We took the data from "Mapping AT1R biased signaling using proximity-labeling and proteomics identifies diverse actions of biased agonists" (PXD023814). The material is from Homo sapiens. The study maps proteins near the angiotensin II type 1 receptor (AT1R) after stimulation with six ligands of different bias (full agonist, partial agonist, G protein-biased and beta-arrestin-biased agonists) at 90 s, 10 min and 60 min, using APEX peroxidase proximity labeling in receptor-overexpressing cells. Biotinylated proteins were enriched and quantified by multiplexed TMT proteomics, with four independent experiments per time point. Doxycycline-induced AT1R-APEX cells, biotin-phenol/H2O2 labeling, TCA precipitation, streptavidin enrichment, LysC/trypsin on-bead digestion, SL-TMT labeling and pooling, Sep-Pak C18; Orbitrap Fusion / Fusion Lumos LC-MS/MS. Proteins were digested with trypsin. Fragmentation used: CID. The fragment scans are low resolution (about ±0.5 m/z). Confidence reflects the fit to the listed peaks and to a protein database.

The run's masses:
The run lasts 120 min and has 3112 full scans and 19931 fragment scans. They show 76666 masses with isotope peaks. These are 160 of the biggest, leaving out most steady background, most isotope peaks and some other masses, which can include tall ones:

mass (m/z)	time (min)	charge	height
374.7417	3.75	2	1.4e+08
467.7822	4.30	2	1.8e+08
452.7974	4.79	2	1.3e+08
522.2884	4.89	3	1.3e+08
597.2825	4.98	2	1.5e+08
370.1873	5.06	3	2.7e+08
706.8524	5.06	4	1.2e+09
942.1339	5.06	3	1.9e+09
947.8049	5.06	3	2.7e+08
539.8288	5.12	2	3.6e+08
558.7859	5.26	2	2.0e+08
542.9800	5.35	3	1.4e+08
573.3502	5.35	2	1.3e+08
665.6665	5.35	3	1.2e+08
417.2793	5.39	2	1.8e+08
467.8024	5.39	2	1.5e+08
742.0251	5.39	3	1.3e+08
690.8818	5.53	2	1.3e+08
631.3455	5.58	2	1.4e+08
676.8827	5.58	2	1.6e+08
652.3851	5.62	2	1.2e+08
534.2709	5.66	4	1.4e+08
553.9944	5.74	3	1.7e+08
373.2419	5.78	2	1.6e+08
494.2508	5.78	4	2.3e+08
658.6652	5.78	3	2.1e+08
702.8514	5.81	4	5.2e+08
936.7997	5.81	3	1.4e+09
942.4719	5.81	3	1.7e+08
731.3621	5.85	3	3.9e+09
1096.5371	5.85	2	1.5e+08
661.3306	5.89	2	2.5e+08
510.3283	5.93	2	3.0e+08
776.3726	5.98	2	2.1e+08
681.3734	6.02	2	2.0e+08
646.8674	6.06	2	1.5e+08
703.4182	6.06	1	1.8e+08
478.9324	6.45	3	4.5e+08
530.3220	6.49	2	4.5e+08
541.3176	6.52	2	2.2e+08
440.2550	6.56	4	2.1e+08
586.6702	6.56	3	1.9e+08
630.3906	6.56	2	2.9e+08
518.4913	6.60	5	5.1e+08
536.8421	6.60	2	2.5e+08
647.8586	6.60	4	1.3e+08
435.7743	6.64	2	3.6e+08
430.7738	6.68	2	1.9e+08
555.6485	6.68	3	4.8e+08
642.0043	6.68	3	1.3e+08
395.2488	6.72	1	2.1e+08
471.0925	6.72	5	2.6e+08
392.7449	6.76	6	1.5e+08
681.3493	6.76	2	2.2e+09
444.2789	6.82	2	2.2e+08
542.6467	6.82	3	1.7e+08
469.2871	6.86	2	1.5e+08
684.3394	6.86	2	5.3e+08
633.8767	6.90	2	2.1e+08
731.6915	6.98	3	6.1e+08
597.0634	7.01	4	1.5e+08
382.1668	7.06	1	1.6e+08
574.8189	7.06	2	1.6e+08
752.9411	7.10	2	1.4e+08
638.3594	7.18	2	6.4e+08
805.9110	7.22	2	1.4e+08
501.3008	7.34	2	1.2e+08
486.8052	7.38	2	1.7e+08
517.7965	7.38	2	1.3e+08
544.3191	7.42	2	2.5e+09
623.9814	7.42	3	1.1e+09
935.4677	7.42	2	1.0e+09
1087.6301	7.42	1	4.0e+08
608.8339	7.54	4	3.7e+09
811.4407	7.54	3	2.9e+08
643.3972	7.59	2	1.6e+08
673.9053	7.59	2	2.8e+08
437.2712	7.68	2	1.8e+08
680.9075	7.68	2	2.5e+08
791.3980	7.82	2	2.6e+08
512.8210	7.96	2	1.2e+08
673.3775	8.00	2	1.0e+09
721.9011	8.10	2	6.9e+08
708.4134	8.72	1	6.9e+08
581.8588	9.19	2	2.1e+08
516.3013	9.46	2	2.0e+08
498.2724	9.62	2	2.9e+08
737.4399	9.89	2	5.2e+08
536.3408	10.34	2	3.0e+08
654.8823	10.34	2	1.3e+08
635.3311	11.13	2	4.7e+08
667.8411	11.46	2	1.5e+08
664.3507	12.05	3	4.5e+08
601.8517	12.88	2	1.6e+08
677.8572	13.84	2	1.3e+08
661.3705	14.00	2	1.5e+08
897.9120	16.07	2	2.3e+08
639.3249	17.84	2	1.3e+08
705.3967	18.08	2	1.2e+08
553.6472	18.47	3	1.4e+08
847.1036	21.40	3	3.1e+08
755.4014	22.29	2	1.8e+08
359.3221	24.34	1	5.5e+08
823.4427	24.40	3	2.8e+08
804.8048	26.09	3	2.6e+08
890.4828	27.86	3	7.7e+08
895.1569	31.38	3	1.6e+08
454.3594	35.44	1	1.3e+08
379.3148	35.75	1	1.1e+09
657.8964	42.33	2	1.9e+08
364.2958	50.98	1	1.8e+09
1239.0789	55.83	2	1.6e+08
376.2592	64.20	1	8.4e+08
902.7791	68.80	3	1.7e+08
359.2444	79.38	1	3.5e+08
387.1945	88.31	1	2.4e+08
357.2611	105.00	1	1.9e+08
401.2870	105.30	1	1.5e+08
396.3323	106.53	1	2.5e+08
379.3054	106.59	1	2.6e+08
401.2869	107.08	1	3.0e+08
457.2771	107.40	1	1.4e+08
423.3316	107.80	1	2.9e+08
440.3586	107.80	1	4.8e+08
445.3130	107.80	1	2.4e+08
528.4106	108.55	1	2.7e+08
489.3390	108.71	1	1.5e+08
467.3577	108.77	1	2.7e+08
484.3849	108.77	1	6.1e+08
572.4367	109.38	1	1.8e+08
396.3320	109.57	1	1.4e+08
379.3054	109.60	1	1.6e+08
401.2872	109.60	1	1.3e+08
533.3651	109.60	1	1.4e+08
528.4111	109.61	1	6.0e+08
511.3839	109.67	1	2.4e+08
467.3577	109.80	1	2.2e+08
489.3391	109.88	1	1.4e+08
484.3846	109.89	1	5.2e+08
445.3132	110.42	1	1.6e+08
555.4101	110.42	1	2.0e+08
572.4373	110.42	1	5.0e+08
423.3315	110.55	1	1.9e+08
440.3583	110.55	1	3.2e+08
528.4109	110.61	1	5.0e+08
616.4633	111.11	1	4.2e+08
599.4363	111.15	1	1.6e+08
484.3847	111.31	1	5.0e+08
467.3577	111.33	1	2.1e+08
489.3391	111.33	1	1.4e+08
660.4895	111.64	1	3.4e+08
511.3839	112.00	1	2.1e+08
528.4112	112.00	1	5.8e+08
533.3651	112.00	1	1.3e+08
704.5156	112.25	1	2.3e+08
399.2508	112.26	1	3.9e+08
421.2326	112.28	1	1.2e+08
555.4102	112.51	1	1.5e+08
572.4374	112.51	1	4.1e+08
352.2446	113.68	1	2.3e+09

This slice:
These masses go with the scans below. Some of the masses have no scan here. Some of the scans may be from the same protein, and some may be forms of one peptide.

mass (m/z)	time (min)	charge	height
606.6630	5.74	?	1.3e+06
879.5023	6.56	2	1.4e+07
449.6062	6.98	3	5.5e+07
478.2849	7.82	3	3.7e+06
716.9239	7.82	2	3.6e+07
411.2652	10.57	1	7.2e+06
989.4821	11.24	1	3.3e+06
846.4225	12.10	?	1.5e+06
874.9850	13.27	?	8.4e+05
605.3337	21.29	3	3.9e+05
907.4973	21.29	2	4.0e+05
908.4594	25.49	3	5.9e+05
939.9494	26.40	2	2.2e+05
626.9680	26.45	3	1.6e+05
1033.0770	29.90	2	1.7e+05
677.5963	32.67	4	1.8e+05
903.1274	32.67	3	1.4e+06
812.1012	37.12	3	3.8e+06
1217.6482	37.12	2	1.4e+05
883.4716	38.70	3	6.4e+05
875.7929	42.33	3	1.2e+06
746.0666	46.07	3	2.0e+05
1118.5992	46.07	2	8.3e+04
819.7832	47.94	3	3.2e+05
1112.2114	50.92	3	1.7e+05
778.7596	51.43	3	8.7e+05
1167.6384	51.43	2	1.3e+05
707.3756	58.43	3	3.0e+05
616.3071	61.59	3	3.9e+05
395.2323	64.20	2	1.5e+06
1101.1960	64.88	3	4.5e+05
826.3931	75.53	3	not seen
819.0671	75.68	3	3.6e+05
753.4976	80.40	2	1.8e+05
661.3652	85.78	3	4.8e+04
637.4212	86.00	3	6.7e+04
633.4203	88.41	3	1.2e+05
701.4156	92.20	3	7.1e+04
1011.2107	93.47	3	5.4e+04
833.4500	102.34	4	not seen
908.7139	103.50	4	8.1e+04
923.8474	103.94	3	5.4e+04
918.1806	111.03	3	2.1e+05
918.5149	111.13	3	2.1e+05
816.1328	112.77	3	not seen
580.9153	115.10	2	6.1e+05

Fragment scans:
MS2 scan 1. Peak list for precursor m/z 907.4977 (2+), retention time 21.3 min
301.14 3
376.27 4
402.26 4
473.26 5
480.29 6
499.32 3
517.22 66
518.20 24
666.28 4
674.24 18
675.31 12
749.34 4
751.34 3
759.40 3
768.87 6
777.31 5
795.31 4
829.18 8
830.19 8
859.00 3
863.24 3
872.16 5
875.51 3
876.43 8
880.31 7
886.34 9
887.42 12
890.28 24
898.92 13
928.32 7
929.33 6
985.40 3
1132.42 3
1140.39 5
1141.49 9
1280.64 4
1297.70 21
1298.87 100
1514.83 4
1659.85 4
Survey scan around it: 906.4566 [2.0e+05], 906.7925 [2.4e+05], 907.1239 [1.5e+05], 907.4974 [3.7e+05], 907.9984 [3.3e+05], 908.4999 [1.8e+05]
Best candidate: [TMT6plex]-ATDPSQVPDVISSIR (confidence 90%)
Source protein: TBC1 domain family member 4 (TBC1D4, O60343)
Assignments: 301.14 (b1); 402.26 (b2); 517.22 (b3); 518.20 (b3 isotope); 674.24 (y6); 829.18 (b6); 886.34 (y8); 928.32 (b7); 985.40 (y9); 1140.39 (b9); 1280.64 (y12-NH3); 1297.70 (y12)

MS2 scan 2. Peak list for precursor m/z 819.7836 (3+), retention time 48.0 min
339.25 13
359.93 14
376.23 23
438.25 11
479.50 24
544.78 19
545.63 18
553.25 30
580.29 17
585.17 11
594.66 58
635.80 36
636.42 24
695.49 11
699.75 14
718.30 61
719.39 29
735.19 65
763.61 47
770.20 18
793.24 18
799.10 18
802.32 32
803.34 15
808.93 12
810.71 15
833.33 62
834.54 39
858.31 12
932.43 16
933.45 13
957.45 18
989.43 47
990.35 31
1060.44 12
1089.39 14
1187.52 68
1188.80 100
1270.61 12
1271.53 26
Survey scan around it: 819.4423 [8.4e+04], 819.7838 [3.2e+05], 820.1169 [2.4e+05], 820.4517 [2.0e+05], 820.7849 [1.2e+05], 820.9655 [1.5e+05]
Best candidate: [TMT6plex]-DDVIGEVMVPLAGVDPSTGK[TMT6plex] (confidence 90%)
Source protein: Synaptotagmin-11 (SYT11, Q9BT88)
Assignments: 376.23 (y1); 544.78 (b8²⁺); 635.80 (y11²⁺); 699.75 (b11²⁺); 718.30 (y5); 719.39 (y5 isotope); 735.19 (b12²⁺); 763.61 (b13²⁺); 833.33 (y6); 858.31 (b6); 932.43 (y7); 957.45 (b7); 989.43 (y8); 990.35 (y8 isotope); 1060.44 (y9); 1187.52 (b9); 1270.61 (y11)

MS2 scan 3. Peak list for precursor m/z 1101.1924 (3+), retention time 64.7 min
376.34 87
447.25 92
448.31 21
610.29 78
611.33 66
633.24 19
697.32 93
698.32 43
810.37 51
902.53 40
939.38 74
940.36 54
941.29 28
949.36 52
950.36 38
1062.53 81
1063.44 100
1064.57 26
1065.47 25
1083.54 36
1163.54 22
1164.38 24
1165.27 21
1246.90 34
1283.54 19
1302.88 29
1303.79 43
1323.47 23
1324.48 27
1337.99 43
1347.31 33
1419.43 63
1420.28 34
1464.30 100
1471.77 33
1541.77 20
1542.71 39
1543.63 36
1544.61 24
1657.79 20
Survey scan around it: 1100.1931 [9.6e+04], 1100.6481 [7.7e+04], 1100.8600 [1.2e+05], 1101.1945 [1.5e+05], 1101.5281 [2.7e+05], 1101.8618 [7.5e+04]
Best candidate: [TMT6plex]-FDEN[Deamidated]DVITC[Carbamidomethyl]FANFESDEVELSYAK[TMT6plex] (confidence 50%); or [TMT6plex]-FDENDVITC[Carbamidomethyl]FAN[Deamidated]FESDEVELSYAK[TMT6plex] (confidence 25%); or [TMT6plex]-FDENDVITC[Carbamidomethyl]FANFESDEVELSYAK[TMT6plex] isolated at M+1 (confidence 10%)
Source protein: Heterogeneous nuclear ribonucleoprotein U (HNRNPU, Q00839)
Assignments (best match): 376.34 (y1); 447.25 (y2); 448.31 (y2 isotope); 610.29 (y3); 697.32 (y4); 698.32 (y4 isotope); 810.37 (y5); 902.53 (b13²⁺); 939.38 (y6); 940.36 (y6 isotope); 1063.44 (b7); 1064.57 (b7 isotope); 1164.38 (b8); 1165.27 (b8 isotope); 1246.90 (b19²⁺); 1283.54 (y20²⁺); 1302.88 (b20²⁺); 1324.48 (b9); 1542.71 (b11); 1543.63 (b11 isotope)

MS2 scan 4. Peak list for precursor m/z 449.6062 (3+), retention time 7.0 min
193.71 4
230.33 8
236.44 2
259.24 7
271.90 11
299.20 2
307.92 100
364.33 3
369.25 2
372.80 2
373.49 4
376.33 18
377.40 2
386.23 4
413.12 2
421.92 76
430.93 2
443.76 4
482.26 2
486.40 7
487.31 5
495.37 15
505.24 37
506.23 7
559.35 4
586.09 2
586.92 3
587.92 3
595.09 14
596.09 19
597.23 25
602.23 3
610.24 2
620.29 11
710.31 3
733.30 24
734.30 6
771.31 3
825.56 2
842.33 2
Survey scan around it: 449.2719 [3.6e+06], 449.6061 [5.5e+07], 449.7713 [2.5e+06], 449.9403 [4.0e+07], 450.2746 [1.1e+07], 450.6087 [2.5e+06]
Best candidate: [TMT6plex]-RLDIDEK[TMT6plex] (confidence 99%)
Source protein: Afadin (AFDN, P55196)
Assignments: 193.71 (b1²⁺); 307.92 (b3²⁺); 364.33 (b4²⁺); 376.33 (y1); 377.40 (y1 isotope); 386.23 (b1); 421.92 (b5²⁺); 482.26 (b2-NH3); 486.40 (b6²⁺); 505.24 (y2); 506.23 (y2 isotope); 597.23 (b3-NH3); 602.23 (y3-H2O); 620.29 (y3); 733.30 (y4); 734.30 (y4 isotope); 842.33 (b5)

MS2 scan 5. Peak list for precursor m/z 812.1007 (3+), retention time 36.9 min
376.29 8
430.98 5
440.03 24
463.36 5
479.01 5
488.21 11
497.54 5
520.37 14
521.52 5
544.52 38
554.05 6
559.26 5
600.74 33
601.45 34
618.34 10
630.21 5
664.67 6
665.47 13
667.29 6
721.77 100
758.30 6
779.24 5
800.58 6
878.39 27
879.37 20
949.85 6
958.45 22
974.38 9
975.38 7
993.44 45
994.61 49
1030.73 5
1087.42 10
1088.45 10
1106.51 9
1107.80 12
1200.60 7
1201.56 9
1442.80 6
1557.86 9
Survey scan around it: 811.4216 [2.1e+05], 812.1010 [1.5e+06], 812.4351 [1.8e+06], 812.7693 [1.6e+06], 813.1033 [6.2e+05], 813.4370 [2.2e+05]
Best candidate: [TMT6plex]-DDVAQTDLLQIDPNFGSK[TMT6plex] (confidence 99%)
Source protein: Amino acid transporter heavy chain SLC3A2 (SLC3A2, P08195)
Assignments: 376.29 (y1); 440.03 (y6²⁺); 463.36 (y2); 488.21 (b7²⁺ or y7-H2O²⁺); 520.37 (y3); 521.52 (y3 isotope); 544.52 (b8²⁺); 559.26 (b3); 600.74 (b9²⁺); 630.21 (b4); 664.67 (b10²⁺); 667.29 (y4); 721.77 (b11²⁺); 758.30 (b5); 878.39 (y6); 958.45 (b15²⁺); 974.38 (b7); 993.44 (y7); 1087.42 (b8); 1088.45 (y8-H2O); 1106.51 (y8); 1200.60 (b9); 1442.80 (y11-H2O); 1557.86 (y12-H2O)

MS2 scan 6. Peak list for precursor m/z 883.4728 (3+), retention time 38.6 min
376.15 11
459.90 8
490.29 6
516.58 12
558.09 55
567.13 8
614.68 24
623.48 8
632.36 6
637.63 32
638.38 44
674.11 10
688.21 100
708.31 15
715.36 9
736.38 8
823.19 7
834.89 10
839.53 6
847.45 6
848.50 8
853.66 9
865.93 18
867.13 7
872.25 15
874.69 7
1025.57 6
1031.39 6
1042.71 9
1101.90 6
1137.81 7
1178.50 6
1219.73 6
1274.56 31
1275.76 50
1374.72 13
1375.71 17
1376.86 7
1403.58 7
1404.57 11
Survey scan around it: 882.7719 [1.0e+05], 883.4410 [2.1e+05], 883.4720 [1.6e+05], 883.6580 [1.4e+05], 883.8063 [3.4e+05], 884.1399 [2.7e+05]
Best candidate: [TMT6plex]-VEHLPLLTIEPPSDSSVDLSDR (confidence 90%)
Source protein: IQ motif and SEC7 domain-containing protein 1 (IQSEC1, Q6DN90)
Assignments: 459.90 (b6²⁺); 490.29 (y4); 516.58 (b7²⁺); 567.13 (a3 or b8²⁺); 623.48 (b9²⁺); 637.63 (y12²⁺); 688.21 (b10²⁺); 708.31 (b4); 736.38 (b11²⁺); 865.93 (y16²⁺); 1031.39 (b7); 1274.56 (y12); 1374.72 (b10); 1403.58 (y13)

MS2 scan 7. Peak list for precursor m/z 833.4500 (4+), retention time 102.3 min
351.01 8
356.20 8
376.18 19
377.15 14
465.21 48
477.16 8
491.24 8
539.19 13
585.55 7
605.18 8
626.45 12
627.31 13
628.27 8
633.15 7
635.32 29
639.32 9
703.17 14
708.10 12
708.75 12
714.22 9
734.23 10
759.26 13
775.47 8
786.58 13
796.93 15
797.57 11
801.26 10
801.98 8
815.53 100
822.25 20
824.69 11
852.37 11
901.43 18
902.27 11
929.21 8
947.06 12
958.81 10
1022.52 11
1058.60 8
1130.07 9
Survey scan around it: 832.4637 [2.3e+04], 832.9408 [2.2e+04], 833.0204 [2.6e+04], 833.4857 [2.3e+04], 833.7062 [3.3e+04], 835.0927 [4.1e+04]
Best candidate: [TMT6plex]-LLGIC[Carbamidomethyl]LTSTVQLVTQ[Deamidated]LMPYGC[Carbamidomethyl]LLDHVR (confidence 25%); or [TMT6plex]-LLGIC[Carbamidomethyl]LTSTVQ[Deamidated]LVTQLMPYGC[Carbamidomethyl]LLDHVR (confidence 20%)
Source protein: Receptor tyrosine-protein kinase erbB-2 (ERBB2, P04626), if the peptide is right
Assignments (best match): 626.45 (b4); 639.32 (y5); 786.58 (b5); 801.98 (y13²⁺); 852.37 (y14²⁺); 958.81 (y16²⁺); 1022.52 (y17²⁺)

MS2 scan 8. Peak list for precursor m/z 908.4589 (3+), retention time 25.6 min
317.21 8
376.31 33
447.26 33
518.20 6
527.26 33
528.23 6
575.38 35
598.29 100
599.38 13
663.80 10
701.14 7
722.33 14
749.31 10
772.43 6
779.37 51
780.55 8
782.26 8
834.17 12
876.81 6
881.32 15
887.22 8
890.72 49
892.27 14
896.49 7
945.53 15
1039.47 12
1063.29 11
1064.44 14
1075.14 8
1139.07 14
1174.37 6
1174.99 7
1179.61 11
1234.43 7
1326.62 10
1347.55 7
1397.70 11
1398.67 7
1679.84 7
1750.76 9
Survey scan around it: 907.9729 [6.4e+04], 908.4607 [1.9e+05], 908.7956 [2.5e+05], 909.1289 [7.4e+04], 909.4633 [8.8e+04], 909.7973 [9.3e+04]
Best candidate: [TMT6plex]-SPLAPSEGAGSDVFDGDLGM[Oxidation]GAAK[TMT6plex] (confidence 99%)
Source protein: Receptor tyrosine-protein kinase erbB-2 (ERBB2, P04626)
Assignments: 317.21 (b1); 376.31 (y1); 447.26 (y2); 518.20 (y3); 527.26 (b3); 528.23 (b3 isotope); 575.38 (y4); 598.29 (b4); 599.38 (b4 isotope); 663.80 (y11²⁺); 722.33 (y5); 779.37 (y6); 780.55 (y6 isotope); 782.26 (b6); 834.17 (y15-H2O²⁺ or y15-NH3²⁺); 892.27 (y7); 1039.47 (b9); 1063.29 (y20²⁺); 1064.44 (y9); 1075.14 (b20²⁺); 1139.07 (b22²⁺); 1174.99 (b23²⁺); 1179.61 (y10); 1326.62 (y11); 1397.70 (b13); 1398.67 (b13 isotope)

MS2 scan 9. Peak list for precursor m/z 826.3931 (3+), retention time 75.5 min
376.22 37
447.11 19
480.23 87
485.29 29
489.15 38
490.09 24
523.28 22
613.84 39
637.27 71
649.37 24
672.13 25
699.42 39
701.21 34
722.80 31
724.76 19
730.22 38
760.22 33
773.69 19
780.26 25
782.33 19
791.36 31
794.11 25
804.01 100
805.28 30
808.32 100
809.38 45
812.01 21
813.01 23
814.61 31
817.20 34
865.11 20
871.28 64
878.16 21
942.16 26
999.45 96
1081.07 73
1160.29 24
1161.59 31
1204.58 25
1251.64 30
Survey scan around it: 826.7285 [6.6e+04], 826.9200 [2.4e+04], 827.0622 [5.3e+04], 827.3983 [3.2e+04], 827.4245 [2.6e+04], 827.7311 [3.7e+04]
Best candidate: [TMT6plex]-SPAPSSDFADAITELEDAFSR + a sodium ion in place of a proton (+21.982 Da) (site open) (confidence 40%)
Source protein: IQ motif and SEC7 domain-containing protein 1 (IQSEC1, Q6DN90), if the peptide is right
Assignments: 480.23 (y4); 485.29 (b3); 637.27 (y11²⁺); 730.22 (y13²⁺); 804.01 (y14²⁺); 812.01 (b14-H2O²⁺); 871.28 (b7); 942.16 (b16²⁺); 999.45 (b17²⁺); 1081.07 (y20²⁺); 1204.58 (b10)

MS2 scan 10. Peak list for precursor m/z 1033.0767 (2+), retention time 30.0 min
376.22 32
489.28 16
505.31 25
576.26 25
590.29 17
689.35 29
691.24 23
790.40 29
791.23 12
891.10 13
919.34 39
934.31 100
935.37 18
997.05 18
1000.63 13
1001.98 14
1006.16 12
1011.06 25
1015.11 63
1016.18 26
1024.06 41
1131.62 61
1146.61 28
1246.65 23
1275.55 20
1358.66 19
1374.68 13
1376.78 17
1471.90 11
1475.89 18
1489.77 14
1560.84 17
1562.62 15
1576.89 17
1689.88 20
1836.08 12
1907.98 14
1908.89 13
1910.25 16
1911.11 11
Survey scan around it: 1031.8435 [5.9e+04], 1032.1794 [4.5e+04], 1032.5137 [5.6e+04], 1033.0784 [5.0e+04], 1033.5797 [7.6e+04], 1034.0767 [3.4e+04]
Best candidate: [TMT6plex]-STATTQDVIETLAEK[TMT6plex] (confidence 99%)
Source protein: Afadin (AFDN, P55196)
Assignments: 376.22 (y1); 489.28 (b3); 505.31 (y2); 576.26 (y3); 590.29 (b4); 689.35 (y4); 691.24 (b5); 790.40 (y5); 791.23 (y5 isotope); 919.34 (y6); 934.31 (b7); 935.37 (b7 isotope); 1024.06 (parent-H2O²⁺); 1131.62 (y8); 1146.61 (b9); 1246.65 (y9); 1275.55 (b10); 1358.66 (b11-H2O); 1374.68 (y10); 1376.78 (b11); 1471.90 (b12-H2O); 1475.89 (y11); 1489.77 (b12); 1560.84 (b13); 1576.89 (y12); 1689.88 (b14)

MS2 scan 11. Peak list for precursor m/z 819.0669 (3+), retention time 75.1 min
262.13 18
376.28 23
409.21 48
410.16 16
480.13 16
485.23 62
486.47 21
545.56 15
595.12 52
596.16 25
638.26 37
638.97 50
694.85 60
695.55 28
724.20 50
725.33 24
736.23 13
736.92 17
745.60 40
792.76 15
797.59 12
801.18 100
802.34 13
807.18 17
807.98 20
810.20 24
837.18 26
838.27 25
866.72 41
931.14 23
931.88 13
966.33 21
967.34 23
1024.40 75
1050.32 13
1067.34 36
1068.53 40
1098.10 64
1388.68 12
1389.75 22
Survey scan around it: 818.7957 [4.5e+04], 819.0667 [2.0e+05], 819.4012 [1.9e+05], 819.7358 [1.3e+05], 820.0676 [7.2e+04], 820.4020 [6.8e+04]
Best candidate: [TMT6plex]-SPAPSSDFADAITELEDAFSR (confidence 99%)
Source protein: IQ motif and SEC7 domain-containing protein 1 (IQSEC1, Q6DN90)
Assignments: 262.13 (y2); 409.21 (y3); 410.16 (y3 isotope); 480.13 (y4); 485.23 (b3); 595.12 (y5); 596.16 (y5 isotope); 638.26 (b11²⁺); 694.85 (b12²⁺); 724.20 (y6); 725.33 (y6 isotope); 736.23 (b13-H2O²⁺); 745.60 (b13²⁺); 792.76 (y14²⁺); 810.20 (b14²⁺); 837.18 (y7); 866.72 (b15²⁺); 931.14 (b16²⁺); 966.33 (y8); 1024.40 (b18²⁺); 1050.32 (y9-NH3); 1067.34 (y9); 1388.68 (b12)

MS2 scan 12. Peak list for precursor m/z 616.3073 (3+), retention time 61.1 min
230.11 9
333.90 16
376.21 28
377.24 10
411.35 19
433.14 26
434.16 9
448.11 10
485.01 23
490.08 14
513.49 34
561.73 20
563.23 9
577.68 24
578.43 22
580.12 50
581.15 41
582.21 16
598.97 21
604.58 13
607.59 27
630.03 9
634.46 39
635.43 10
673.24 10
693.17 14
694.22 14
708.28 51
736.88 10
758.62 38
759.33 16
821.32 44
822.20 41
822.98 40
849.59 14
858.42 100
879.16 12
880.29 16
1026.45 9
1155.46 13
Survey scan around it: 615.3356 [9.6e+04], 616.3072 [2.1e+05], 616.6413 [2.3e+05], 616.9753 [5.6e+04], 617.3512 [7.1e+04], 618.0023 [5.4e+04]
Best candidate: [TMT6plex]-YAEDIFGELFTQAN (confidence 99%)
Source protein: Actin-binding protein WASF2 (WASF2, Q9Y6W5)
Assignments: 433.14 (y4); 434.16 (y4 isotope); 513.49 (b7²⁺); 563.23 (y5-NH3); 577.68 (b8²⁺); 580.12 (y5); 634.46 (b9²⁺); 693.17 (y6); 708.28 (b4 or b10²⁺); 758.62 (b11²⁺); 821.32 (b5); 858.42 (b13²⁺); 879.16 (y8); 1026.45 (y9)

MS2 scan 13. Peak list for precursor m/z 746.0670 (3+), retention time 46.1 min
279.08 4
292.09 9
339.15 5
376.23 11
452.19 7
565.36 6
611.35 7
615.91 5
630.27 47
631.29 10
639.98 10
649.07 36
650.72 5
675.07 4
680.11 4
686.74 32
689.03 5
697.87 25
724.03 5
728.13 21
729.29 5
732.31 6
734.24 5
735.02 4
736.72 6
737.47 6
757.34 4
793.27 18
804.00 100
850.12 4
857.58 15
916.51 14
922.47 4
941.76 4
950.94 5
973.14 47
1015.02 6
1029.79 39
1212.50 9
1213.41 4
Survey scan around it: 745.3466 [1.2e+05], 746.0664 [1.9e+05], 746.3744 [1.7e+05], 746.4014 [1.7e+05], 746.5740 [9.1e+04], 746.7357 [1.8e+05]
Best candidate: [TMT6plex]-VNGEVSHVDIDVLPQIIC[Carbamidomethyl] (confidence 90%)
Source protein: Band 4.1-like protein 2 (EPB41L2, O43491)
Assignments: 292.09 (y2); 611.35 (b4-H2O); 630.27 (y5); 631.29 (y5 isotope); 689.03 (b11-H2O²⁺); 697.87 (b11²⁺); 728.13 (b5); 729.29 (b5 isotope); 804.00 (b13²⁺); 916.51 (b15²⁺); 973.14 (b16²⁺); 1029.79 (b17²⁺)

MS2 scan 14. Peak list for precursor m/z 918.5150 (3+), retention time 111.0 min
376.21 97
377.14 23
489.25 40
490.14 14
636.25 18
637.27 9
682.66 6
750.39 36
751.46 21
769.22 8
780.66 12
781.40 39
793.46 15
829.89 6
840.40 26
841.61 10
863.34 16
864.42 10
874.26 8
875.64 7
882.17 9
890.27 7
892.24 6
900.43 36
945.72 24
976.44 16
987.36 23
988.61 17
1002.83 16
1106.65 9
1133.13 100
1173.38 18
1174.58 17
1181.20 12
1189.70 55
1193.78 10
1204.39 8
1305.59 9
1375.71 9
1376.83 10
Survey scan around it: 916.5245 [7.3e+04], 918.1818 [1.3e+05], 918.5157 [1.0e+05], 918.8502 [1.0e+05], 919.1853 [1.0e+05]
Best candidate: [TMT6plex]-N[Deamidated]IAGALAFWMANASELLNFIK[TMT6plex] (confidence 60%); or [TMT6plex]-NIAGALAFWMAN[Deamidated]ASELLNFIK[TMT6plex] (confidence 20%)
Source protein: Afadin (AFDN, P55196)
Assignments (best match): 376.21 (y1); 377.14 (y1 isotope); 489.25 (y2); 490.14 (y2 isotope); 636.25 (y3); 637.27 (y3 isotope); 750.39 (y4); 751.46 (y4 isotope); 781.40 (b13²⁺); 863.34 (y5); 864.42 (y5 isotope); 945.72 (b16²⁺); 976.44 (y6); 1002.83 (b17²⁺); 1133.13 (b19²⁺); 1189.70 (b20²⁺); 1305.59 (b10); 1376.83 (b11)

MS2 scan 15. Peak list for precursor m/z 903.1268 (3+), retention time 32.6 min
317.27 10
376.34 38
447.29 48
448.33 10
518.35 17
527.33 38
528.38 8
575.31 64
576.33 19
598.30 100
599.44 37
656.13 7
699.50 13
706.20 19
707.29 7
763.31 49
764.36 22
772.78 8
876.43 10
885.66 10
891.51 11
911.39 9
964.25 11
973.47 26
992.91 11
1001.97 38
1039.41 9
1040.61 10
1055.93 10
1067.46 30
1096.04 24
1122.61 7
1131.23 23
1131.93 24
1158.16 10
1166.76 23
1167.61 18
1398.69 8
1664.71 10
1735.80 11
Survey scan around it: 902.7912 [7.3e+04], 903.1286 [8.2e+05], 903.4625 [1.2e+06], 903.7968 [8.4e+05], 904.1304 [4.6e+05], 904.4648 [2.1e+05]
Relative to scan 8, this peptide measures about 16.00 Da lighter. Recurring here: that scan's b1, b3, b4, b9, y1, y2, y3 and y4. Moved by the same mass, divided by the ion's charge: that scan's b20²⁺ to 1067.46, b22²⁺ to 1131.23, b23²⁺ to 1166.76, y6 to 763.31, y7 to 876.43.
Best candidate: [TMT6plex]-SPLAPSEGAGSDVFDGDLGMGAAK[TMT6plex] (confidence 99%)
Source protein: Receptor tyrosine-protein kinase erbB-2 (ERBB2, P04626)
Assignments: 317.27 (b1); 376.34 (y1); 447.29 (y2); 448.33 (y2 isotope); 518.35 (y3); 527.33 (b3); 528.38 (b3 isotope); 575.31 (y4); 576.33 (y4 isotope); 598.30 (b4); 599.44 (b4 isotope); 656.13 (y11²⁺); 699.50 (b13²⁺); 763.31 (y6); 764.36 (y6 isotope); 772.78 (b14²⁺); 876.43 (y7); 911.39 (b7); 973.47 (y8-H2O or b18²⁺); 992.91 (b19-H2O²⁺ or b19-NH3²⁺); 1001.97 (b19²⁺); 1039.41 (b9); 1055.93 (y20²⁺); 1067.46 (b20²⁺); 1131.23 (b22²⁺); 1166.76 (b23²⁺)

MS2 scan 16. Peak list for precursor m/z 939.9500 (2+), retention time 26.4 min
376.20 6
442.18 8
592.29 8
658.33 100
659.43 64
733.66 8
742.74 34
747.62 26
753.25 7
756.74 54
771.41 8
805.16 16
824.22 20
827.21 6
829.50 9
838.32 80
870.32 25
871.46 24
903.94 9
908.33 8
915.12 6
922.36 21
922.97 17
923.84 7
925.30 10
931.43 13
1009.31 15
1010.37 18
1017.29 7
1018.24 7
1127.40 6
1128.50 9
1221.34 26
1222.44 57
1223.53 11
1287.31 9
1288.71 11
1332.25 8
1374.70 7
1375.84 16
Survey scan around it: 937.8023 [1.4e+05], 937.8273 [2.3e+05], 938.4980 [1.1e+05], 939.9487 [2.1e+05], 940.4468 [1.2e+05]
Best candidate: [TMT6plex]-LVTDPDSGLC[Carbamidomethyl]SHYW (confidence 99%)
Source protein: Afadin (AFDN, P55196)
Assignments: 442.18 (b2); 592.29 (y4); 658.33 (b4); 756.74 (b12²⁺); 838.32 (b13²⁺); 870.32 (b6); 922.36 (y7); 1009.31 (y8); 1127.40 (b9); 1221.34 (y10); 1374.70 (b11)

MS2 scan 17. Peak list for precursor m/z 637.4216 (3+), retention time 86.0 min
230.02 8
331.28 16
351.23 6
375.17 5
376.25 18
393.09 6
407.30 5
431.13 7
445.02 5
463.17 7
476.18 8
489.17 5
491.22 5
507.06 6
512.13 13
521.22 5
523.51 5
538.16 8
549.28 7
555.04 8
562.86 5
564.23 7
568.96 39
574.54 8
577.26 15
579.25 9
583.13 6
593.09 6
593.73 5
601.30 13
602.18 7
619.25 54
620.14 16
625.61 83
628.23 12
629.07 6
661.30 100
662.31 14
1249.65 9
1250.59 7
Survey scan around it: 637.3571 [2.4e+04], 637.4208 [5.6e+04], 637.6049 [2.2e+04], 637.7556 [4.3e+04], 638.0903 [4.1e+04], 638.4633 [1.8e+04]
Best candidate: [TMT6plex]-IILFPPLLIPTSK[TMT6plex] (confidence 99%)
Source protein: ATP synthase F(0) complex subunit a (MT-ATP6, P00846)
Assignments: 331.28 (y4²⁺); 376.25 (y1); 463.17 (y2); 512.13 (b7²⁺); 549.28 (y8²⁺); 564.23 (y3); 568.96 (b8²⁺); 625.61 (b9²⁺); 661.30 (y4); 662.31 (y4 isotope); 1249.65 (b9); 1250.59 (b9 isotope)

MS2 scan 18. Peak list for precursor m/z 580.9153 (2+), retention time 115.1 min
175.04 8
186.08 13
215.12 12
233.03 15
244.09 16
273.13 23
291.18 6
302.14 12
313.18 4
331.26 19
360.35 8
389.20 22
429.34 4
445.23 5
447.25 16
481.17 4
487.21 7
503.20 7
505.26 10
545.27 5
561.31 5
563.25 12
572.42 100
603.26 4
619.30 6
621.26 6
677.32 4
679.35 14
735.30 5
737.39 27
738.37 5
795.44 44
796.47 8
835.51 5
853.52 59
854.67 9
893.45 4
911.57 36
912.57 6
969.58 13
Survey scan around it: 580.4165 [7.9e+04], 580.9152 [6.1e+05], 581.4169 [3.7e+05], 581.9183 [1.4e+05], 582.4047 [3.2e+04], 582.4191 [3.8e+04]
Best candidate: no peptide assigned

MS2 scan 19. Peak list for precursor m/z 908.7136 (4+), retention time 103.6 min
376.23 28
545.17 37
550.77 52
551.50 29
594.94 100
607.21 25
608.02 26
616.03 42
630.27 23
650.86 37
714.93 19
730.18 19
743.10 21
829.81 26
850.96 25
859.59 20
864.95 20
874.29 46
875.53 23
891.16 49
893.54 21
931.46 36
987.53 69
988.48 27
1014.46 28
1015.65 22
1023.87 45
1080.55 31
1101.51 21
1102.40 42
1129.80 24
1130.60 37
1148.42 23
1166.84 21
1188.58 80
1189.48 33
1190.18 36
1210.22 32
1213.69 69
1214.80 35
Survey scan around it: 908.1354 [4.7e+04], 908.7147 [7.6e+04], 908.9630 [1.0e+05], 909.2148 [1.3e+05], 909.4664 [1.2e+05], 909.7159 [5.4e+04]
Best candidate: [TMT6plex]-EDLSSIILLSEEDLQMLVDAPC[Carbamidomethyl]SDLAQELR (confidence 90%)
Source protein: DNA fragmentation factor subunit alpha (DFFA, O00273)
Assignments: 545.17 (y4); 594.94 (y10²⁺); 630.27 (y11²⁺); 859.59 (y15²⁺); 874.29 (b6); 931.46 (y8); 987.53 (b7); 988.48 (b7 isotope); 1014.46 (b16-H2O²⁺); 1023.87 (b16²⁺); 1080.55 (b17²⁺); 1102.40 (y19²⁺); 1129.80 (b18²⁺); 1166.84 (y20²⁺); 1188.58 (y10); 1189.48 (y10 isotope); 1210.22 (y21²⁺); 1213.69 (b9); 1214.80 (b9 isotope)

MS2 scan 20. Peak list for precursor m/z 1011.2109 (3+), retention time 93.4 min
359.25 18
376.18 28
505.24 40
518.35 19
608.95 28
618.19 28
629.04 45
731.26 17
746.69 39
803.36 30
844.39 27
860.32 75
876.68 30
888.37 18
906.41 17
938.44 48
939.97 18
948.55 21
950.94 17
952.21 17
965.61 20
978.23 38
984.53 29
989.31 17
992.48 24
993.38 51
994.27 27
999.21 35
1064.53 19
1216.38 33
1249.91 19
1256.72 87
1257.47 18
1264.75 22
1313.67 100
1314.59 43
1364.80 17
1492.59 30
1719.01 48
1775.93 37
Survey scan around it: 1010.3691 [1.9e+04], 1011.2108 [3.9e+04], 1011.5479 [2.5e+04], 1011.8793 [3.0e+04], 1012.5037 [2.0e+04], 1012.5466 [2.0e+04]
Best candidate: [TMT6plex]-SGDELQDELFELLGPEGLELIEK[TMT6plex] (confidence 90%)
Source protein: Activating signal cointegrator 1 complex subunit 3 (ASCC3, Q8N3C0)
Assignments: 359.25 (y1-NH3); 376.18 (y1); 505.24 (y2); 608.95 (b9²⁺); 618.19 (b4 or y3); 629.04 (y9²⁺); 731.26 (b5 or y4); 746.69 (b11²⁺); 803.36 (b12²⁺); 860.32 (y5); 888.37 (b14²⁺); 992.48 (b16-H2O²⁺); 1216.38 (b9); 1256.72 (y9); 1313.67 (y10); 1314.59 (y10 isotope); 1492.59 (b11); 1719.01 (b13); 1775.93 (b14)

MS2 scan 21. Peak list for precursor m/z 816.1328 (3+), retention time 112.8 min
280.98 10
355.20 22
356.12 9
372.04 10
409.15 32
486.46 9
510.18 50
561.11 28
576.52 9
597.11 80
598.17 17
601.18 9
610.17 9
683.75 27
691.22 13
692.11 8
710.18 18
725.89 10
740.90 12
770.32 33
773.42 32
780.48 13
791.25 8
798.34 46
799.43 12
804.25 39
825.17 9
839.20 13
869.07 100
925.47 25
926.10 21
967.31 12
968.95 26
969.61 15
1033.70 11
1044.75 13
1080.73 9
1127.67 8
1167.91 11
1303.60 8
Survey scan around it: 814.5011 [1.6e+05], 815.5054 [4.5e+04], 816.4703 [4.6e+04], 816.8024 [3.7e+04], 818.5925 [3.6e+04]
Best candidate: [TMT6plex]-LLGNVVASLAQALQELSTSFR (confidence 99%)
Source protein: Syntaxin-16 (STX16, O14662)
Assignments: 409.15 (y3); 510.18 (y4); 576.52 (y10²⁺); 597.11 (y5); 598.17 (y5 isotope); 610.17 (b4-NH3); 683.75 (b12²⁺); 710.18 (y6); 740.90 (b13²⁺); 804.25 (b14²⁺); 825.17 (b6); 839.20 (y7); 869.07 (b15²⁺); 925.47 (b16²⁺); 967.31 (y8); 968.95 (b17²⁺); 1127.67 (b20-H2O²⁺)

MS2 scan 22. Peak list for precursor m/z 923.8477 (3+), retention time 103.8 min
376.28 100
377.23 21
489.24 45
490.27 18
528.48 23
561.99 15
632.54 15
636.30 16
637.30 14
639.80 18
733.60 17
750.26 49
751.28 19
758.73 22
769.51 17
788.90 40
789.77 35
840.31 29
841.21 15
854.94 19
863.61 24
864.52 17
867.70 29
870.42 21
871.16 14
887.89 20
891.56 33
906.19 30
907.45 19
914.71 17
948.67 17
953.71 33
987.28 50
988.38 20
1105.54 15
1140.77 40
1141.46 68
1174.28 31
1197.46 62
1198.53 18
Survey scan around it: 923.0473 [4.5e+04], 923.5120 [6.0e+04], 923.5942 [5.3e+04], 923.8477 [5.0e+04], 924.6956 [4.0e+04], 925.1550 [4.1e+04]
Best candidate: [TMT6plex]-NIAGALAFWM[Oxidation]ANASELLNFIK[TMT6plex] isolated at M+1 (confidence 98%)
Source protein: Afadin (AFDN, P55196)
Assignments: 376.28 (y1); 377.23 (y1 isotope); 489.24 (y2); 490.27 (y2 isotope); 632.54 (y9²⁺); 636.30 (y3); 750.26 (y4); 751.28 (y4 isotope); 769.51 (b6); 788.90 (b13²⁺); 840.31 (b7); 841.21 (b7 isotope); 863.61 (y5); 864.52 (y5 isotope); 887.89 (b15-H2O²⁺); 891.56 (y13²⁺); 953.71 (b16²⁺); 987.28 (b8); 988.38 (b8 isotope); 1105.54 (y7); 1140.77 (b19²⁺); 1197.46 (b20²⁺)

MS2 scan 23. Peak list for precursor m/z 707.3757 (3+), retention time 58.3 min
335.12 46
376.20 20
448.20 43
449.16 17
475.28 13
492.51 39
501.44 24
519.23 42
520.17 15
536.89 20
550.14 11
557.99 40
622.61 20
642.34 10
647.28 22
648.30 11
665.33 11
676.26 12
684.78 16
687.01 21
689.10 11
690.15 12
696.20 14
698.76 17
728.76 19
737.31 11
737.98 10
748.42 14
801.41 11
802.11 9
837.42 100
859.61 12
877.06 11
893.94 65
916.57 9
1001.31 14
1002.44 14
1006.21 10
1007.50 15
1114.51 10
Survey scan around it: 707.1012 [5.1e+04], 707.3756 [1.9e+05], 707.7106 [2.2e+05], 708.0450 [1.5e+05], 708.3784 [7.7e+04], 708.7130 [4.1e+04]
Best candidate: [TMT6plex]-VTELESLLEETQAIC[Carbamidomethyl]R (confidence 99%)
Source protein: Centrosomal protein of 85 kDa (CEP85, Q6P2H3)
Assignments: 335.12 (y2); 448.20 (y3); 449.16 (y3 isotope); 519.23 (y4); 520.17 (y4 isotope); 557.99 (b8²⁺); 622.61 (b9²⁺); 647.28 (y5); 648.30 (y5 isotope); 687.01 (b10²⁺); 737.31 (b11²⁺); 748.42 (y6); 801.41 (b5 or b12²⁺); 837.42 (b13²⁺); 893.94 (b14²⁺); 1114.51 (b8)

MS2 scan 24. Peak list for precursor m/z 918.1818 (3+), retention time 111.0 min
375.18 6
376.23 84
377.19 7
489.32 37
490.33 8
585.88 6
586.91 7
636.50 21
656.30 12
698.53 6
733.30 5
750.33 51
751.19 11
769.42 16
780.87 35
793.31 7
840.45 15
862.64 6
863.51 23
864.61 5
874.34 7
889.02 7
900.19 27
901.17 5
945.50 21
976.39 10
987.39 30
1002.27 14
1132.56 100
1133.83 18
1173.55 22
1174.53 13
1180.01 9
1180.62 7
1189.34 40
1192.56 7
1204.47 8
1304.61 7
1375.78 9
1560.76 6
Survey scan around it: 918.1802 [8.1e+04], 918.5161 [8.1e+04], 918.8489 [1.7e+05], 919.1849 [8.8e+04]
Best candidate: [TMT6plex]-NIAGALAFWMANASELLNFIK[TMT6plex] (confidence 99%)
Source protein: Afadin (AFDN, P55196)
Assignments: 376.23 (y1); 377.19 (y1 isotope); 489.32 (y2); 490.33 (y2 isotope); 636.50 (y3); 656.30 (b5); 733.30 (y4-NH3); 750.33 (y4); 751.19 (y4 isotope); 769.42 (b6); 780.87 (b13²⁺); 840.45 (b7); 863.51 (y5); 864.61 (y5 isotope); 874.34 (y13-H2O²⁺); 889.02 (b15²⁺); 945.50 (b16²⁺); 976.39 (y6); 987.39 (b8); 1002.27 (b17²⁺); 1132.56 (b19²⁺); 1173.55 (b9); 1174.53 (b9 isotope); 1180.01 (b20-H2O²⁺); 1189.34 (b20²⁺); 1192.56 (y8); 1304.61 (b10); 1375.78 (b11); 1560.76 (b13)

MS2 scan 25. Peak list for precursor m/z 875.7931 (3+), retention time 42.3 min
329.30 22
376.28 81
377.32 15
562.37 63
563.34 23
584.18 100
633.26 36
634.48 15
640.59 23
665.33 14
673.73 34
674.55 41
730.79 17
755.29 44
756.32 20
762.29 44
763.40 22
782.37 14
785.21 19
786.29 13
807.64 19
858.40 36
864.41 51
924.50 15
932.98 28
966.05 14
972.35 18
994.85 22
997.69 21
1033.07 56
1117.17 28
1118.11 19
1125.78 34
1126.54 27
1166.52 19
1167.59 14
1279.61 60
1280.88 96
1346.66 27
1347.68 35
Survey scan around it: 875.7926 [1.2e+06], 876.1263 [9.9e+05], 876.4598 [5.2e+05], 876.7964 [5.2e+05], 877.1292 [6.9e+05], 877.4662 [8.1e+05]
Best candidate: [TMT6plex]-VPAEEPANELPMNEIEAWK[TMT6plex] (confidence 99%)
Source protein: 5'-3' exonuclease PLD3 (PLD3, Q8IV08)
Assignments: 329.30 (b1); 376.28 (y1); 377.32 (y1 isotope); 562.37 (y2); 563.34 (y2 isotope); 584.18 (b9²⁺); 633.26 (y3); 640.59 (b10²⁺); 673.73 (y9²⁺); 730.79 (y10²⁺); 755.29 (b5); 756.32 (b5 isotope); 762.29 (y4); 763.40 (y4 isotope); 1125.78 (b18²⁺); 1166.52 (b9); 1167.59 (b9 isotope); 1279.61 (b10); 1346.66 (y9)

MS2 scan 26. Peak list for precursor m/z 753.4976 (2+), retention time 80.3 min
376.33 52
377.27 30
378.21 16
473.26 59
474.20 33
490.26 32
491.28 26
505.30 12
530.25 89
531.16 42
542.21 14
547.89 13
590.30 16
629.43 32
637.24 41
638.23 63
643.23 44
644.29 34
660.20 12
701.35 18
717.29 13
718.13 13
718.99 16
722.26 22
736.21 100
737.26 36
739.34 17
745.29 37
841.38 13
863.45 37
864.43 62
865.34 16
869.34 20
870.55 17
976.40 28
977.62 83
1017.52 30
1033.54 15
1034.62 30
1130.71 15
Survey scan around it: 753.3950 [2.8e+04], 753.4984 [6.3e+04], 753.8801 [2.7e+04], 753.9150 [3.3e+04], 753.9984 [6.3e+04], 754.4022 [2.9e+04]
Best candidate: [TMT6plex]-FLFILLGPK[TMT6plex] (confidence 99%)
Source protein: Electrogenic sodium bicarbonate cotransporter 1 (SLC4A4, Q9Y6R1)
Assignments: 376.33 (y1); 473.26 (y2); 490.26 (b2); 530.25 (y3); 531.16 (y3 isotope); 637.24 (b3); 643.23 (y4); 739.34 (y5-NH3); 863.45 (b5); 869.34 (y6); 976.40 (b6); 1033.54 (b7); 1130.71 (b8)

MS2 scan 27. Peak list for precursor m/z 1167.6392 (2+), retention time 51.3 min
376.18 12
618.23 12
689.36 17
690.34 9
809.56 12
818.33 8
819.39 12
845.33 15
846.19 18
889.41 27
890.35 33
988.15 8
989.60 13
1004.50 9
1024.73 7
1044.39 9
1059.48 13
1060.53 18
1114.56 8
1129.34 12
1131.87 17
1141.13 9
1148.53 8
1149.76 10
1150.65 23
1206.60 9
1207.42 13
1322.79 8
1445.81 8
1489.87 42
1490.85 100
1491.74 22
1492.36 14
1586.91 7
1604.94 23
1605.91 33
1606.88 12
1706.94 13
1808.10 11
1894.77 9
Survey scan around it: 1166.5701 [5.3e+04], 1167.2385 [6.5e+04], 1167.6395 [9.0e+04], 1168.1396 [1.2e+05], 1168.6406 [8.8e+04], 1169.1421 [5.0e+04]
Best candidate: TILLSTTDPADFAVAEALEK[TMT6plex] (confidence 99%)
Source protein: Afadin (AFDN, P55196)
Assignments: 376.18 (y1); 618.23 (y3); 689.36 (y4); 690.34 (y4 isotope); 818.33 (y5); 845.33 (b8); 889.41 (y6); 1004.50 (y17²⁺); 1059.48 (y8); 1060.53 (y18²⁺); 1206.60 (y9); 1445.81 (b14); 1489.87 (y12); 1586.91 (y13-H2O); 1604.94 (y13)

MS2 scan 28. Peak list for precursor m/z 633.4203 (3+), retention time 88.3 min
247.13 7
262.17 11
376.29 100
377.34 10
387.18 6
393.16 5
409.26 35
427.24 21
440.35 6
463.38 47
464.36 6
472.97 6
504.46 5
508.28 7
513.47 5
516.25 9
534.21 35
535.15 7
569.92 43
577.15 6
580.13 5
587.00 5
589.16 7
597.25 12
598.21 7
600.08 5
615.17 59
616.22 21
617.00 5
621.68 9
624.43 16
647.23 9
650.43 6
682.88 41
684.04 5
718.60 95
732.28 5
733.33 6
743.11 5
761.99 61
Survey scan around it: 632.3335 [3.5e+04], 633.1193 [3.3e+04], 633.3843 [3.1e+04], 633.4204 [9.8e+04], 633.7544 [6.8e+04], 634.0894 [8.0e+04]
Best candidate: [TMT6plex]-LQLVGITALLLASK[TMT6plex] (confidence 90%)
Source protein: G2/mitotic-specific cyclin-B2 (CCNB2, O95067)
Assignments: 376.29 (y1); 377.34 (y1 isotope); 427.24 (b6²⁺); 463.38 (y2); 464.36 (y2 isotope); 472.97 (y7²⁺); 513.47 (b8²⁺); 516.25 (y3-H2O); 534.21 (y3); 535.15 (y3 isotope); 569.92 (b9²⁺); 580.13 (y9²⁺); 647.23 (y4); 682.88 (b11²⁺); 718.60 (b12²⁺); 761.99 (b13²⁺)

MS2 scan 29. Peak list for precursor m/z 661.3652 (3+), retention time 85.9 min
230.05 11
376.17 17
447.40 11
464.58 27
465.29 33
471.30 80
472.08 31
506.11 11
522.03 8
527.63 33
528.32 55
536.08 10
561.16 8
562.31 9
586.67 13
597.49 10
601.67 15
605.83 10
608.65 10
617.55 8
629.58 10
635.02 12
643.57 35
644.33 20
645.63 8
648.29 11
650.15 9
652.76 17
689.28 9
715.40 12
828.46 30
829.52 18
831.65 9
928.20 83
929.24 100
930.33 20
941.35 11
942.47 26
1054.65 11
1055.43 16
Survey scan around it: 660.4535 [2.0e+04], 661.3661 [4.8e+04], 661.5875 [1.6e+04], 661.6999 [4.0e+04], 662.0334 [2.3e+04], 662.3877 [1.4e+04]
Best candidate: [TMT6plex]-IIAMGLLLPFSDC[Carbamidomethyl]FR (confidence 99%)
Source protein: Formin-2 (FMN2, Q9NZ56)
Assignments: 464.58 (y7²⁺); 471.30 (b7²⁺); 528.32 (b8²⁺); 650.15 (b10²⁺); 715.40 (b5); 828.46 (b6); 829.52 (b6 isotope); 928.20 (y7); 1054.65 (b8)

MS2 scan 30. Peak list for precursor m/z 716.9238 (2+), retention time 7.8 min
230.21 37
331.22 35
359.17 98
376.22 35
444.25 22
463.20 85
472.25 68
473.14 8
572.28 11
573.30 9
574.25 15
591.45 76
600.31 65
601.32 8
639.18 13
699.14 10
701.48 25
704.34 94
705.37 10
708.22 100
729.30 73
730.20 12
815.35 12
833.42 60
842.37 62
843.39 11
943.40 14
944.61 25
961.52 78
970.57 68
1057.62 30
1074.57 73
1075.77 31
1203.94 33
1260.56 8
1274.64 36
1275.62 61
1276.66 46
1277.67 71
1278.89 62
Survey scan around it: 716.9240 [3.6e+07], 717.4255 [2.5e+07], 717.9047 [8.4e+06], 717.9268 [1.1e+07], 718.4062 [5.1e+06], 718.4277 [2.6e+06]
Best candidate: [TMT6plex]-EIQELQSK[TMT6plex] (confidence 99%)
Source protein: Afadin (AFDN, P55196)
Assignments: 331.22 (a1); 359.17 (b1); 376.22 (y1); 444.25 (a2); 463.20 (y2); 472.25 (b2); 473.14 (b2 isotope); 572.28 (a3); 574.25 (y3-NH3); 591.45 (y3); 600.31 (b3); 601.32 (b3 isotope); 704.34 (y4); 705.37 (y4 isotope); 708.22 (parent-H2O²⁺); 729.30 (b4); 730.20 (b4 isotope); 815.35 (y5-H2O); 833.42 (y5); 842.37 (b5); 843.39 (b5 isotope); 943.40 (y6-H2O); 961.52 (y6); 970.57 (b6); 1057.62 (b7); 1074.57 (y7); 1075.77 (y7 isotope)

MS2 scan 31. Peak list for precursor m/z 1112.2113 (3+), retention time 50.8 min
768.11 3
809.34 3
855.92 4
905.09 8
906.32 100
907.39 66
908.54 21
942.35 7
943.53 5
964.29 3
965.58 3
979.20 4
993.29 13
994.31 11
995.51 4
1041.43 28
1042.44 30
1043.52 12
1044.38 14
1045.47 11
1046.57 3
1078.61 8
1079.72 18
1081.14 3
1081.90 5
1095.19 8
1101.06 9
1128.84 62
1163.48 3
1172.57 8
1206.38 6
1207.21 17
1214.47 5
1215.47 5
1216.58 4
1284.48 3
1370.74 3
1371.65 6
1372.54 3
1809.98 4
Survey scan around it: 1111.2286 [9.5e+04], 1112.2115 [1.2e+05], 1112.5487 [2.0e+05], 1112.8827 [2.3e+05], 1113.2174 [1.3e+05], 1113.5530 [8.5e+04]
Best candidate: [TMT6plex]-SYIEGYVPSQADVAVFEAVSSPPPADLC[Carbamidomethyl]H (confidence 60%)
Source protein: Elongation factor 1-beta (EEF1B2, P24534), if the peptide is right
Assignments: 809.34 (y7); 905.09 (b15²⁺); 906.32 (y8); 907.39 (y8 isotope); 942.35 (b6); 943.53 (b6 isotope); 993.29 (y9); 1041.43 (b7); 1078.61 (b18²⁺); 1371.65 (y26²⁺)

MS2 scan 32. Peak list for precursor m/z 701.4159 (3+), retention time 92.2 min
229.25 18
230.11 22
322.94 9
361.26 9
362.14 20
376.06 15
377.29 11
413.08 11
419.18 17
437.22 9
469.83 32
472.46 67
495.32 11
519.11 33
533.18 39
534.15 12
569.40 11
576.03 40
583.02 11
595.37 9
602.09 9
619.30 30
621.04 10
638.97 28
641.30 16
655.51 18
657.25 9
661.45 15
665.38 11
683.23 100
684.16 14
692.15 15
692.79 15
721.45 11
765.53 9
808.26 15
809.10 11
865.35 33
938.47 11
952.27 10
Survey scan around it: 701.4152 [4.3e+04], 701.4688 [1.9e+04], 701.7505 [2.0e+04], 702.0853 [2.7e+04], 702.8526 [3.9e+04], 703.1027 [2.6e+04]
Best candidate: [TMT6plex]-ILQGVVVVLSGFQNPFR (confidence 99%)
Source protein: DNA repair protein XRCC1 (XRCC1, P18887)
Assignments: 419.18 (y3); 469.83 (b7²⁺); 519.11 (b8²⁺); 533.18 (y4); 534.15 (y4 isotope); 576.03 (b9²⁺); 583.02 (y10²⁺); 619.30 (b10²⁺); 638.97 (b11-H2O²⁺); 641.30 (b4); 721.45 (b12²⁺); 808.26 (y6); 865.35 (y7); 938.47 (b7); 952.27 (y8)

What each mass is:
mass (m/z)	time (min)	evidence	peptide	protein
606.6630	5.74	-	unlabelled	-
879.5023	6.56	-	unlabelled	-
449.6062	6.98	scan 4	[TMT6plex]-RLDIDEK[TMT6plex]	AFDN
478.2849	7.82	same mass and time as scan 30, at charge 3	[TMT6plex]-EIQELQSK[TMT6plex]	AFDN
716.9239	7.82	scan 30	[TMT6plex]-EIQELQSK[TMT6plex]	AFDN
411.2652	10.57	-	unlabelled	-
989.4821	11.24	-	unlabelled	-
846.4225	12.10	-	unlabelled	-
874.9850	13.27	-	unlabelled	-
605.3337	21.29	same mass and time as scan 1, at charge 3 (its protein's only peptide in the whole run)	[TMT6plex]-ATDPSQVPDVISSIR	TBC1D4 (rests on one peptide)
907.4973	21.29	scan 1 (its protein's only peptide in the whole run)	[TMT6plex]-ATDPSQVPDVISSIR	TBC1D4 (rests on one peptide)
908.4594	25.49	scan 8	[TMT6plex]-SPLAPSEGAGSDVFDGDLGM[Oxidation]GAAK[TMT6plex]	ERBB2
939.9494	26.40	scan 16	[TMT6plex]-LVTDPDSGLC[Carbamidomethyl]SHYW	AFDN
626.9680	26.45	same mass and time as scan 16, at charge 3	[TMT6plex]-LVTDPDSGLC[Carbamidomethyl]SHYW	AFDN
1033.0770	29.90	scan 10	[TMT6plex]-STATTQDVIETLAEK[TMT6plex]	AFDN
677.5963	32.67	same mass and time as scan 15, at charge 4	[TMT6plex]-SPLAPSEGAGSDVFDGDLGMGAAK[TMT6plex]	ERBB2
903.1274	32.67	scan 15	[TMT6plex]-SPLAPSEGAGSDVFDGDLGMGAAK[TMT6plex]	ERBB2
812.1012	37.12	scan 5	[TMT6plex]-DDVAQTDLLQIDPNFGSK[TMT6plex]	SLC3A2
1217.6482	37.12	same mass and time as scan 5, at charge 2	[TMT6plex]-DDVAQTDLLQIDPNFGSK[TMT6plex]	SLC3A2
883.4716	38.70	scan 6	[TMT6plex]-VEHLPLLTIEPPSDSSVDLSDR	IQSEC1
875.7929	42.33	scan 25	[TMT6plex]-VPAEEPANELPMNEIEAWK[TMT6plex]	PLD3
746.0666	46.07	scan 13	[TMT6plex]-VNGEVSHVDIDVLPQIIC[Carbamidomethyl]	EPB41L2
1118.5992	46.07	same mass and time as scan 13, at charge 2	[TMT6plex]-VNGEVSHVDIDVLPQIIC[Carbamidomethyl]	EPB41L2
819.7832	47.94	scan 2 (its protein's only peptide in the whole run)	[TMT6plex]-DDVIGEVMVPLAGVDPSTGK[TMT6plex]	SYT11 (rests on one peptide)
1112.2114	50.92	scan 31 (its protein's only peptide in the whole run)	[TMT6plex]-SYIEGYVPSQADVAVFEAVSSPPPADLC[Carbamidomethyl]H (uncertain)	EEF1B2, if the peptide is right (rests on one peptide)
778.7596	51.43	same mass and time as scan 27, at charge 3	TILLSTTDPADFAVAEALEK[TMT6plex]	AFDN
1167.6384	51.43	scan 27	TILLSTTDPADFAVAEALEK[TMT6plex]	AFDN
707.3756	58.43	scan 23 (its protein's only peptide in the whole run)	[TMT6plex]-VTELESLLEETQAIC[Carbamidomethyl]R	CEP85 (rests on one peptide)
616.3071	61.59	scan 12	[TMT6plex]-YAEDIFGELFTQAN	WASF2
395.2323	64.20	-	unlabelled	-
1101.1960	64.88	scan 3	[TMT6plex]-FDEN[Deamidated]DVITC[Carbamidomethyl]FANFESDEVELSYAK[TMT6plex] (modification uncertain)	HNRNPU
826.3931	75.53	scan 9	[TMT6plex]-SPAPSSDFADAITELEDAFSR with a sodium ion in place of a proton (+21.982 Da); the site is not settled (only a guess)	IQSEC1, if the peptide is right
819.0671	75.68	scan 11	[TMT6plex]-SPAPSSDFADAITELEDAFSR	IQSEC1
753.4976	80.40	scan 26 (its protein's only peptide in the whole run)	[TMT6plex]-FLFILLGPK[TMT6plex]	SLC4A4 (rests on one peptide)
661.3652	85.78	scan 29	[TMT6plex]-IIAMGLLLPFSDC[Carbamidomethyl]FR	FMN2
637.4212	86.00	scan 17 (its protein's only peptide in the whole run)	[TMT6plex]-IILFPPLLIPTSK[TMT6plex]	MT-ATP6 (rests on one peptide)
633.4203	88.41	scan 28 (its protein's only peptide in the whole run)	[TMT6plex]-LQLVGITALLLASK[TMT6plex]	CCNB2 (rests on one peptide)
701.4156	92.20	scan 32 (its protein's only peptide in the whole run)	[TMT6plex]-ILQGVVVVLSGFQNPFR	XRCC1 (rests on one peptide)
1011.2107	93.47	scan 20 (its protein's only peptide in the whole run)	[TMT6plex]-SGDELQDELFELLGPEGLELIEK[TMT6plex]	ASCC3 (rests on one peptide)
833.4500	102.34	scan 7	[TMT6plex]-LLGIC[Carbamidomethyl]LTSTVQLVTQ[Deamidated]LMPYGC[Carbamidomethyl]LLDHVR (only a guess)	ERBB2, if the peptide is right
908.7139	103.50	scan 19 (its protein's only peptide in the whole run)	[TMT6plex]-EDLSSIILLSEEDLQMLVDAPC[Carbamidomethyl]SDLAQELR	DFFA (rests on one peptide)
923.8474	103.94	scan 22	[TMT6plex]-NIAGALAFWM[Oxidation]ANASELLNFIK[TMT6plex] isolated at M+1	AFDN
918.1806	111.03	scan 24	[TMT6plex]-NIAGALAFWMANASELLNFIK[TMT6plex]	AFDN
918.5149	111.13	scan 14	[TMT6plex]-N[Deamidated]IAGALAFWMANASELLNFIK[TMT6plex] (uncertain)	AFDN
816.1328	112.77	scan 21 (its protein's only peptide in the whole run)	[TMT6plex]-LLGNVVASLAQALQELSTSFR	STX16 (rests on one peptide)
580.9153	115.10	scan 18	unlabelled	-

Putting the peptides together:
- Scans 4, 10, 14, 16, 22, 24, 27 and 30: 6 peptides of Afadin (AFDN, P55196). These scans cover residues 64-78, 103-109, 265-284, 683-703, 802-815 and 1539-1546 of its 1824 residues.
- Scans 6 and 11: 2 peptides of IQ motif and SEC7 domain-containing protein 1 (IQSEC1, Q6DN90). These scans cover residues 225-245 and 374-395 of its 963 residues. Scan 9 may belong here too.